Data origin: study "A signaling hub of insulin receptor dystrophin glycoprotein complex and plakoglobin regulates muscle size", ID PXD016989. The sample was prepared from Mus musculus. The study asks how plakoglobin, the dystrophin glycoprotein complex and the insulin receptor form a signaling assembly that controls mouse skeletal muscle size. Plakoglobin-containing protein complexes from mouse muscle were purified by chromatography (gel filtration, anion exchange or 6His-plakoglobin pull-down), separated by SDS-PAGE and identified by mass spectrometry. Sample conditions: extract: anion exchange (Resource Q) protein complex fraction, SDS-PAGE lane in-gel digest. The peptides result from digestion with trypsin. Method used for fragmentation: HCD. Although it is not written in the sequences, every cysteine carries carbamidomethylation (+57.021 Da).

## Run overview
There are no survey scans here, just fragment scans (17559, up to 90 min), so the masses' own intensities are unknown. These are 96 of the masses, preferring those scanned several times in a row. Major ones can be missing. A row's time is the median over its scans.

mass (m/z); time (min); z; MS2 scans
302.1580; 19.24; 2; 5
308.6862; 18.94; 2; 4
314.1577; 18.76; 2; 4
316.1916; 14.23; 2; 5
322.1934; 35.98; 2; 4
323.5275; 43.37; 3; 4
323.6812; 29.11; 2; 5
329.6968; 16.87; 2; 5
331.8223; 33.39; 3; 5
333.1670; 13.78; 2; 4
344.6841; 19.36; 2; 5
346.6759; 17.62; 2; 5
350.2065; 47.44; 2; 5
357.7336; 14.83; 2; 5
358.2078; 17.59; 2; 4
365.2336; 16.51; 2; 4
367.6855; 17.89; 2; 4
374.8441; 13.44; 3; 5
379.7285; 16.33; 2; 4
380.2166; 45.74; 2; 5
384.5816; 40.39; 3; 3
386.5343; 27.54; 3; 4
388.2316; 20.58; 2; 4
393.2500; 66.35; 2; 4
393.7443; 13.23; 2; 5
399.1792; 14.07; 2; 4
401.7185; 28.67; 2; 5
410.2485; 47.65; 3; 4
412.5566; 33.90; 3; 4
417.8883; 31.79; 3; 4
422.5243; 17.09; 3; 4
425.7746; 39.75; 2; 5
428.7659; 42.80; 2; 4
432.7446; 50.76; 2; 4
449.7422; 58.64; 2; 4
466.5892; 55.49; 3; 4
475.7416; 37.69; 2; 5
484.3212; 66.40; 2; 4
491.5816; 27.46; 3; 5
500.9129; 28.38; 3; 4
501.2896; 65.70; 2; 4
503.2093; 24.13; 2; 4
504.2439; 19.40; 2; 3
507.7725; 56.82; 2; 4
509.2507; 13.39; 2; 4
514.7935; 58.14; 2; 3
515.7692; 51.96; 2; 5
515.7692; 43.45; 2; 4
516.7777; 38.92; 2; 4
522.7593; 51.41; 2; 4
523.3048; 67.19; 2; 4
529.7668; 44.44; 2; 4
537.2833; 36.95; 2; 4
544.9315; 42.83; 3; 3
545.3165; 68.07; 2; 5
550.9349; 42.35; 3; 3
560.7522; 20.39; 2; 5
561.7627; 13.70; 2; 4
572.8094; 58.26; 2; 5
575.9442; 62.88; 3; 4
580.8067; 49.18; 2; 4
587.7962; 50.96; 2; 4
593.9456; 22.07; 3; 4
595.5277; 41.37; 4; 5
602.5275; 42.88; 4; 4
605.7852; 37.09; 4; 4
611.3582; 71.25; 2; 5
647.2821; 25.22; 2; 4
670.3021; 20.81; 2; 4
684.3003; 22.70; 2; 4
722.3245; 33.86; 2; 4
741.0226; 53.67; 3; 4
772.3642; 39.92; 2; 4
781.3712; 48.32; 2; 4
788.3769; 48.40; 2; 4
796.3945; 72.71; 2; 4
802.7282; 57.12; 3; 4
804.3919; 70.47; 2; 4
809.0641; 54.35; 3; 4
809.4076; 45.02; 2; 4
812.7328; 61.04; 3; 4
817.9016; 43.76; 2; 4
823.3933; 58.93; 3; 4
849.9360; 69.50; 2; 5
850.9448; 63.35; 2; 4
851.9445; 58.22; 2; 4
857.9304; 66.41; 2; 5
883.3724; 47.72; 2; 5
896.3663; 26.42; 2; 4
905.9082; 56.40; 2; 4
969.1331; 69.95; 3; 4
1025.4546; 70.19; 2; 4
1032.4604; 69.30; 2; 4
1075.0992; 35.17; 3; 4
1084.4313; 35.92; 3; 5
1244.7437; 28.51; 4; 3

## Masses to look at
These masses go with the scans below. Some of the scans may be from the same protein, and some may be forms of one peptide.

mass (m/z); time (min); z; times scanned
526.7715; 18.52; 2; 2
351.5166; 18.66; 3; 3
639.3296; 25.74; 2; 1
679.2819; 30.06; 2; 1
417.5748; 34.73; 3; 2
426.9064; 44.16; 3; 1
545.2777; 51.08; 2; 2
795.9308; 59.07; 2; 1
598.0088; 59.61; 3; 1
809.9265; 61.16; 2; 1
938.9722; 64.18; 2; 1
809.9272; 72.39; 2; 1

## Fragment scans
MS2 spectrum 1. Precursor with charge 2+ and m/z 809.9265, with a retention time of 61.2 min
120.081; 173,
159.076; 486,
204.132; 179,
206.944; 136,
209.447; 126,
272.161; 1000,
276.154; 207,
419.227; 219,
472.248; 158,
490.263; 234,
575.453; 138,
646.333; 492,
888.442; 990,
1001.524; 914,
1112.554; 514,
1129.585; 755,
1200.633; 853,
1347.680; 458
Assigned peaks:
- b3, 272.16
- y8, 888.44
- y9, 1001.52
- y11, 1200.63
- y10, 1129.59
- y10-NH3, 1112.55
- y6, 646.33
- b2, 159.08
- y12, 1347.68
- b5, 490.26
- b4, 419.23
- y2, 276.15
- immonium F, 120.08
- b5-H2O, 472.25
Hits:
#1 SALFAQLNQGEAIT(fo)K (probable, 90%)
Protein: Adenylyl cyclase-associated protein 2 (Cap2, Q9CYT6)

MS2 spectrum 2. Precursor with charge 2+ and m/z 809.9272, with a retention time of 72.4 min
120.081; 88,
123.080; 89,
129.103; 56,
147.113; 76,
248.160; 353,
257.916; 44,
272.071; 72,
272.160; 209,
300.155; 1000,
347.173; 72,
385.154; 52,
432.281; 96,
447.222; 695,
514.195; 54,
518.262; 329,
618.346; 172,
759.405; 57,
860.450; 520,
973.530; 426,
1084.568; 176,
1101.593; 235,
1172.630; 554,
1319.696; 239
Assigned peaks:
- b3, 300.16
- b4, 447.22
- y11, 1172.63
- y8, 860.45
- y9, 973.53
- y2, 248.16
- b5, 518.26
- y12, 1319.70
- y10, 1101.59
- a3, 272.16
- y10-NH3, 1084.57
- y6, 618.35
- y4, 432.28
- immonium F, 120.08
- y1, 147.11
- internal FAQ, 347.17
- b7, 759.41
- y1-H2O, 129.10
Hits:
#1 (fo)-SALFAQLNQGEAITK (favoured, 80%)
#2 S(fo)ALFAQLNQGEAITK (outside chance, 10%)
Localization is not certain.
Protein: Adenylyl cyclase-associated protein 2 (Cap2, Q9CYT6)

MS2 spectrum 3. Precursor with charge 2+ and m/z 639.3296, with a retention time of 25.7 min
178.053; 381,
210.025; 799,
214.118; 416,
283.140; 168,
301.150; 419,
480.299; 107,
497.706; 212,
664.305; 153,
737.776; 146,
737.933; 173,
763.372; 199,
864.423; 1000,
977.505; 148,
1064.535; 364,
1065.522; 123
Assigned peaks:
- y7, 864.42
- b3, 301.15
- b2, 214.12
- y9, 1064.54
- y6, 763.37
- b3-H2O, 283.14
- y5, 664.31
- y8, 977.51
Hits:
#1 VNSITVDNCKK (secure, 99%)
Protein: Adenylyl cyclase-associated protein 2 (Cap2, Q9CYT6)

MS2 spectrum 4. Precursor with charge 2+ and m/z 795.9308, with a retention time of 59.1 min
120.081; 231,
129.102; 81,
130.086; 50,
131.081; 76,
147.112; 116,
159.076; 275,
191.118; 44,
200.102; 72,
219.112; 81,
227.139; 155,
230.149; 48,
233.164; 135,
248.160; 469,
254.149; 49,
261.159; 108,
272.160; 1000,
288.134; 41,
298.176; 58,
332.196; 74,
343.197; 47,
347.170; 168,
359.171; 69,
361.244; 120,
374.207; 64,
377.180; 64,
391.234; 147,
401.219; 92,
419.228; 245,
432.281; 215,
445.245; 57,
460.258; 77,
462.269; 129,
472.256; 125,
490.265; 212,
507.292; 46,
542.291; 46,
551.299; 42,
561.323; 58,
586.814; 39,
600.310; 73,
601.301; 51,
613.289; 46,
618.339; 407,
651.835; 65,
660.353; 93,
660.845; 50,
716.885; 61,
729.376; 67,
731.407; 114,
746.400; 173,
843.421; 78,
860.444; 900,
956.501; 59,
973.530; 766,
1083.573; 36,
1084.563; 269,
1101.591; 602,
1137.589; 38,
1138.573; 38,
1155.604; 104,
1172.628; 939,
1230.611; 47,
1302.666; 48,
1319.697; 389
Compared with scan 1, this peptide measures about 27.99 Da lighter. Shared peaks include that scan's b2, b3, b4 and b5. Shifted by that mass: scan 1's y2 to 248.16, y6 to 618.34, y8 to 860.44, y9 to 973.53, y10 to 1101.59.
Assigned peaks:
- b3, 272.16
- y11, 1172.63
- y8, 860.44
- y9, 973.53
- y10, 1101.59
- y2, 248.16
- y6, 618.34
- y12, 1319.70
- b2, 159.08
- y10-NH3, 1084.56
- b4, 419.23
- immonium F, 120.08
- y4, 432.28
- b5, 490.27
- y7, 746.40
- internal FAQ, 347.17
- a4, 391.23
- internal LF-CO, 233.16
- a5, 462.27
- b5-H2O, 472.26
- y3, 361.24
- y1, 147.11
- b7, 731.41
- internal LF, 261.16
- y11-NH3, 1155.60
- y12²⁺, 660.35
- b4-H2O, 401.22
- internal FA, 219.11
- y1-H2O, 129.10
- y8-NH3, 843.42
- internal LFAQ, 460.26
- a2, 131.08
- internal ALF, 332.20
- b6-H2O, 600.31
- internal AQ, 200.10
- y7-NH3, 729.38
- y12-NH3²⁺, 651.84
- y5, 561.32
- b6-NH3, 601.30
- y1-NH3, 130.09
- b3-H2O, 254.15
- y2-H2O, 230.15
- y12-NH3, 1302.67
- b12, 1230.61
- y10-H2O²⁺, 542.29
- internal FA-CO, 191.12
- y10²⁺, 551.30
- y11²⁺, 586.81
- y10-H2O, 1083.57
Hits:
#1 SALFAQLNQGEAITK (secure, 99%)
Protein: Adenylyl cyclase-associated protein 2 (Cap2, Q9CYT6)

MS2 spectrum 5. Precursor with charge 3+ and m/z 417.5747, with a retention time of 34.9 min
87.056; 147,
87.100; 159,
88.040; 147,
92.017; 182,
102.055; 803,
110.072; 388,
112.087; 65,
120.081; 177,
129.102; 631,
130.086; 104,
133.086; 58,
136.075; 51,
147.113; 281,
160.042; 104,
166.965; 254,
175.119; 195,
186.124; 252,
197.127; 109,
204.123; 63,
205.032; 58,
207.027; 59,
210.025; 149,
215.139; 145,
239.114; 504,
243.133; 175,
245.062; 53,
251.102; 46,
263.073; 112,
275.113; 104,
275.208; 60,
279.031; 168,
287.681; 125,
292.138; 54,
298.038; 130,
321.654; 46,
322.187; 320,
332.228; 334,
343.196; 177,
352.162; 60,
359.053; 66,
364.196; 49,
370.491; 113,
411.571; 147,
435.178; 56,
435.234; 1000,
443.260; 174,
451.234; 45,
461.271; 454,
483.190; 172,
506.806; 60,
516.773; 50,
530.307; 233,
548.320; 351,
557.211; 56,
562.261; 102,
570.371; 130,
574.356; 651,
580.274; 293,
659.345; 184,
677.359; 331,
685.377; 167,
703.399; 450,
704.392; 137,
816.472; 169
Assigned peaks:
- b4, 435.23
- immonium E, 102.06
- y5, 574.36
- y1-H2O, 129.10
- b2, 239.11
- y4, 461.27
- y6, 703.40
- immonium H, 110.07
- b5, 548.32
- y3, 332.23
- b6, 677.36
- y1, 147.11
- internal GK, 186.12
- b5-H2O, 530.31
- b6-H2O, 659.35
- y6-H2O²⁺, 343.20
- internal LE, 243.13
- y4-H2O, 443.26
- y7, 816.47
- p-H2O³⁺, 411.57
- internal LE-CO, 215.14
- y5²⁺, 287.68
- internal PV, 197.13
- y1-NH3, 130.09
- y9²⁺, 506.81
- y2, 275.21
Hits:
#1 HTPVLELEGKK (secure, 99%)
Protein: Adenylyl cyclase-associated protein 2 (Cap2, Q9CYT6)

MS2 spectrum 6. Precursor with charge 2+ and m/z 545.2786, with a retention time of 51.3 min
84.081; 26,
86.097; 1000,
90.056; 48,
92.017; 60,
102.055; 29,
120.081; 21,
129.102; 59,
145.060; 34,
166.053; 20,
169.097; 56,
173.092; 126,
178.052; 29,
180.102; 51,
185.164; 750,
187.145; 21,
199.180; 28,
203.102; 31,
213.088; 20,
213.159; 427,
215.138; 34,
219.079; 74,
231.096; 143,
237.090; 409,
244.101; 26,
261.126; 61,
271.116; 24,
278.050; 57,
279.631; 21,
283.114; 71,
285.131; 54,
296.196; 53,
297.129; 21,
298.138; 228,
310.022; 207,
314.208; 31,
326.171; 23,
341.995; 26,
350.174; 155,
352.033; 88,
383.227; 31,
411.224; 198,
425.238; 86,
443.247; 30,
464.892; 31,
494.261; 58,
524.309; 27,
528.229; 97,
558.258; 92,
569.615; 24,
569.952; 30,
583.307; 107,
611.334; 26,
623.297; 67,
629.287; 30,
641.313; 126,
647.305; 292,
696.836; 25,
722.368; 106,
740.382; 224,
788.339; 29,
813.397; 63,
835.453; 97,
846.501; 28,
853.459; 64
Assigned peaks:
- immonium L/I, 86.10
- a2, 185.16
- b2, 213.16
- y2, 237.09
- y6, 647.31
- internal EPA, 298.14
- b7, 740.38
- internal PAEI, 411.22
- y3, 350.17
- internal TE, 231.10
- y2-CH4SO, 173.09
- y6-CH4SO, 583.31
- b7-H2O, 722.37
- b8-H2O, 835.45
- internal PAEIM(ox), 558.26
- b4-H2O, 425.24
- y2-H2O, 219.08
- b8, 853.46
- y8-CH4SO, 813.40
- internal IM(ox), 261.13
- internal PA, 169.10
- b3-H2O, 296.20
- y1, 90.06
- b3, 314.21
- internal TE-CO, 203.10
- y6-H2O, 629.29
- b4, 443.25
- immonium E, 102.06
- b6, 611.33
- internal TE-H2O, 213.09
Hits:
#1 LVTEPAEIM(ox)A (secure, 99%)
Protein: Adenylyl cyclase-associated protein 2 (Cap2, Q9CYT6)

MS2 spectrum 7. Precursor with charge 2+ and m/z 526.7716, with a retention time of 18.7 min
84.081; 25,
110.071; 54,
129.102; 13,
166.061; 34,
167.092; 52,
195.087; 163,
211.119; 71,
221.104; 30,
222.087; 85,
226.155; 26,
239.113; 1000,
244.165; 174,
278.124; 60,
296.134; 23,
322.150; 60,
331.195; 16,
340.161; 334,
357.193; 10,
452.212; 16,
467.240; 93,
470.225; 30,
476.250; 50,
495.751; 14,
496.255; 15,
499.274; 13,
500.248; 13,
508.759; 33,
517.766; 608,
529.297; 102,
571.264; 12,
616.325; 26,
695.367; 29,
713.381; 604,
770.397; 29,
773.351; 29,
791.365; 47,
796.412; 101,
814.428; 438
Assigned peaks:
- b2, 239.11
- p-H2O²⁺, 517.77
- y7, 713.38
- y8, 814.43
- b3, 340.16
- y2, 244.17
- y5, 529.30
- y8-H2O, 796.41
- y9-H2O²⁺, 467.24
- a2, 211.12
- b3-H2O, 322.15
- immonium H, 110.07
- y9²⁺, 476.25
- b8-H2O, 791.37
- internal PSPTS, 470.23
- b2-H2O, 221.10
- y7-H2O, 695.37
- y6, 616.33
- y2-H2O, 226.16
- immonium K-NH3, 84.08
- y3, 331.20
- y1-H2O, 129.10
- y7²⁺, 357.19
Hits:
#1 THTPSPTSPK (secure, 99%)
Protein: Adenylyl cyclase-associated protein 2 (Cap2, Q9CYT6)

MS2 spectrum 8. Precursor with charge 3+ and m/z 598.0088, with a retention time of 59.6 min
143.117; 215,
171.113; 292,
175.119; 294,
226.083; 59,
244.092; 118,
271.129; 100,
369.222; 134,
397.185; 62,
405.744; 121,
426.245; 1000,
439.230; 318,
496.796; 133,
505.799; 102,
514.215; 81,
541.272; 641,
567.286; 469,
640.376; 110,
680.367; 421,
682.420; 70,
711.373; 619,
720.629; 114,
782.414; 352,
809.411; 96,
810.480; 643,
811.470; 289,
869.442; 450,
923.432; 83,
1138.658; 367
Assigned peaks:
- y4, 426.25
- b7, 810.48
- y5, 541.27
- y7, 711.37
- y9, 869.44
- b11, 1138.66
- y8, 782.41
- y1, 175.12
- b2, 171.11
- a2, 143.12
- y3, 369.22
- b9-H2O²⁺, 496.80
- b7²⁺, 405.74
- b9²⁺, 505.80
- b6, 682.42
Hits:
#1 AVIRLEQLSAGLDGPPR (secure, 99%)
Protein: Adenylyl cyclase-associated protein 2 (Cap2, Q9CYT6)

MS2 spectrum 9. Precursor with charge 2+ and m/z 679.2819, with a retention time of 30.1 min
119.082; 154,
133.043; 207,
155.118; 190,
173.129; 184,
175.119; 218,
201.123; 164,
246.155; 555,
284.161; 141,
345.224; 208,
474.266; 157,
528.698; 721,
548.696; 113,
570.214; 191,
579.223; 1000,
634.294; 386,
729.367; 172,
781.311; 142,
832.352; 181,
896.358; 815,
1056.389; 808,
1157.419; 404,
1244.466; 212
Assigned peaks:
- y9²⁺, 579.22
- y7, 896.36
- y8, 1056.39
- y8²⁺, 528.70
- y2, 246.16
- y5, 634.29
- y1, 175.12
- y10, 1244.47
- y3, 345.22
- immonium C(cam), 133.04
- y9-H2O²⁺, 570.21
- a2, 173.13
- b2, 201.12
- y4, 474.27
- b3-H2O, 284.16
Hits:
#1 LSTCDM(ox)CEVAR (secure, 99%)
Protein: AMP deaminase 1 (Ampd1, Q3V1D3)

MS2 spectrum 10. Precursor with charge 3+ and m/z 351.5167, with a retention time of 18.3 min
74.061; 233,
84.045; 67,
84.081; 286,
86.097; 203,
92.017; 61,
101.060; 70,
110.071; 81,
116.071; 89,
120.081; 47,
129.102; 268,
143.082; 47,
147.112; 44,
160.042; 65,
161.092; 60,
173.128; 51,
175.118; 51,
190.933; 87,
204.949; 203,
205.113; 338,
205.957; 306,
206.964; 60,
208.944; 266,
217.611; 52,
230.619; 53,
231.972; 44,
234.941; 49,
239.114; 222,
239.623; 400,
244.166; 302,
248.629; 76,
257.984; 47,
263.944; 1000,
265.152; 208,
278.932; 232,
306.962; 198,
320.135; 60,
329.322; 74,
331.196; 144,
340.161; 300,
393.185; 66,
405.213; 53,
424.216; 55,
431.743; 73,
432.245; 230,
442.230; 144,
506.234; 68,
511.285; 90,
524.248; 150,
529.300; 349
The same neutral mass as scan 7, at another charge and at about the same time. Recurring here: that scan's b2, b3, y2, y3 and y5.
Assigned peaks:
- y5, 529.30
- y2, 244.17
- b3, 340.16
- immonium K-NH3, 84.08
- y1-H2O, 129.10
- y1²⁺, 74.06
- y4, 432.25
- b2, 239.11
- y5²⁺, 265.15
- b5, 524.25
- y3, 331.20
- y5-H2O, 511.29
- immonium H, 110.07
- b5-H2O, 506.23
- y1, 147.11
Hits:
#1 THTPSPTSPK (secure, 99%)
Protein: Adenylyl cyclase-associated protein 2 (Cap2, Q9CYT6)

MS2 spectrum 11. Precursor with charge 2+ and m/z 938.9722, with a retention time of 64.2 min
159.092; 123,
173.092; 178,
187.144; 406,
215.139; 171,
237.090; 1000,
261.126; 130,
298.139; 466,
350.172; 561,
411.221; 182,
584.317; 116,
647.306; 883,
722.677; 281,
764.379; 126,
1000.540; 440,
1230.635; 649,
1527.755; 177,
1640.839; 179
Compared with scan 6, the neutral mass is about 787.39 Da heavier. Shared peaks include that scan's y2, y3 and y6. Moved by the same mass: scan 6's b2 to 1000.54 (b9 here), b4 to 1230.64 (b11 here), b7 to 1527.76 (b14 here), b8 to 1640.84 (b15 here).
Assigned peaks:
- y2, 237.09
- y6, 647.31
- b11, 1230.64
- y3, 350.17
- internal EPA, 298.14
- b9, 1000.54
- a2, 187.14
- internal PAEI, 411.22
- b15, 1640.84
- y2-CH4SO, 173.09
- b14, 1527.76
- b2, 215.14
- internal IM(ox), 261.13
- b14²⁺, 764.38
- immonium W, 159.09
Hits:
#1 TIWDGSKLVTEPAEIM(ox)A (probable, 90%)
Protein: Adenylyl cyclase-associated protein 2 (Cap2, Q9CYT6)

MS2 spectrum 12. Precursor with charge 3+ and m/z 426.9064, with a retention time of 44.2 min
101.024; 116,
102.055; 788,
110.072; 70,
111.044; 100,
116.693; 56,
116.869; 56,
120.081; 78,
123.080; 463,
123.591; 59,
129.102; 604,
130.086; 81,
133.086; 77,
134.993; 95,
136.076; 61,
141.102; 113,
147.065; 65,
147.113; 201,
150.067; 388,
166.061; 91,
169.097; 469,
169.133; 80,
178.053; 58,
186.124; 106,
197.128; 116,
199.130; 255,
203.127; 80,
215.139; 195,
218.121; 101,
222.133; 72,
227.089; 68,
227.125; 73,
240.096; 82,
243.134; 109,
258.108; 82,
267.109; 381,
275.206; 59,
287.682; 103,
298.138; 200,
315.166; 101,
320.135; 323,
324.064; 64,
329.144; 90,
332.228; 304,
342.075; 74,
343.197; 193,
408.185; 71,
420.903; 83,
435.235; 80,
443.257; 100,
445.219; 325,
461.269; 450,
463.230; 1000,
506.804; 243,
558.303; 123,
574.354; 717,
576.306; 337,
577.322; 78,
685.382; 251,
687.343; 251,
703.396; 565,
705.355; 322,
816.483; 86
Against scan 5, the neutral mass is about 28.00 Da heavier. Shared peaks include scan 5's y2, y3, y4, y5, y5²⁺, y6, y7 and y9²⁺. Shifted by that mass: that scan's b2 to 267.11, b4 to 463.23, b5 to 576.31, b6 to 705.36.
Assigned peaks:
- b4, 463.23
- immonium E, 102.06
- y5, 574.35
- y1-H2O, 129.10
- y6, 703.40
- y4, 461.27
- b2, 267.11
- b5, 576.31
- b4-H2O, 445.22
- b6, 705.36
- y3, 332.23
- y6-H2O, 685.38
- b6-H2O, 687.34
- y9²⁺, 506.80
- y1, 147.11
- internal LE-CO, 215.14
- y6-H2O²⁺, 343.20
- b5-H2O, 558.30
- internal PV, 197.13
- internal LE, 243.13
- internal GK, 186.12
- y5²⁺, 287.68
- internal EGK, 315.17
- y4-H2O, 443.26
- b1, 166.06
- y7, 816.48
- p-H2O³⁺, 420.90
- y1-NH3, 130.09
- a4, 435.24
- internal PV-CO, 169.13
- y4-H2O²⁺, 222.13
- immonium H, 110.07
- y2, 275.21
Hits:
#1 (fo)-HTPVLELEGKK (favoured, 70%)
#2 HT(fo)PVLELEGKK (outside chance, 20%)
Localization is not certain.
Protein: Adenylyl cyclase-associated protein 2 (Cap2, Q9CYT6)

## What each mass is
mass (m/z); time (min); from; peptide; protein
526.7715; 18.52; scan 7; THTPSPTSPK; Cap2
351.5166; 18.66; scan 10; THTPSPTSPK; Cap2
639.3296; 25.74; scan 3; VNSITVDNCKK; Cap2
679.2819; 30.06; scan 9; LSTCDM(ox)CEVAR; Ampd1
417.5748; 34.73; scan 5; HTPVLELEGKK; Cap2
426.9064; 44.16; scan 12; (fo)-HTPVLELEGKK (site uncertain); Cap2
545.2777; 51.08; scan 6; LVTEPAEIM(ox)A; Cap2
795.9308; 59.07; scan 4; SALFAQLNQGEAITK; Cap2
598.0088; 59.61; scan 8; AVIRLEQLSAGLDGPPR; Cap2
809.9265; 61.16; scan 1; SALFAQLNQGEAIT(fo)K; Cap2
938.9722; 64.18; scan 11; TIWDGSKLVTEPAEIM(ox)A; Cap2
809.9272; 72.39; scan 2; (fo)-SALFAQLNQGEAITK (site uncertain); Cap2

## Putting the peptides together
- Scans 1, 2, 3, 4, 5, 6, 7, 8, 10, 11 and 12: 7 peptides of Adenylyl cyclase-associated protein 2 (Cap2, Q9CYT6). These scans cover residues 14-30, 261-275, 304-313, 320-330, 369-379 and 460-476 of its 476 residues.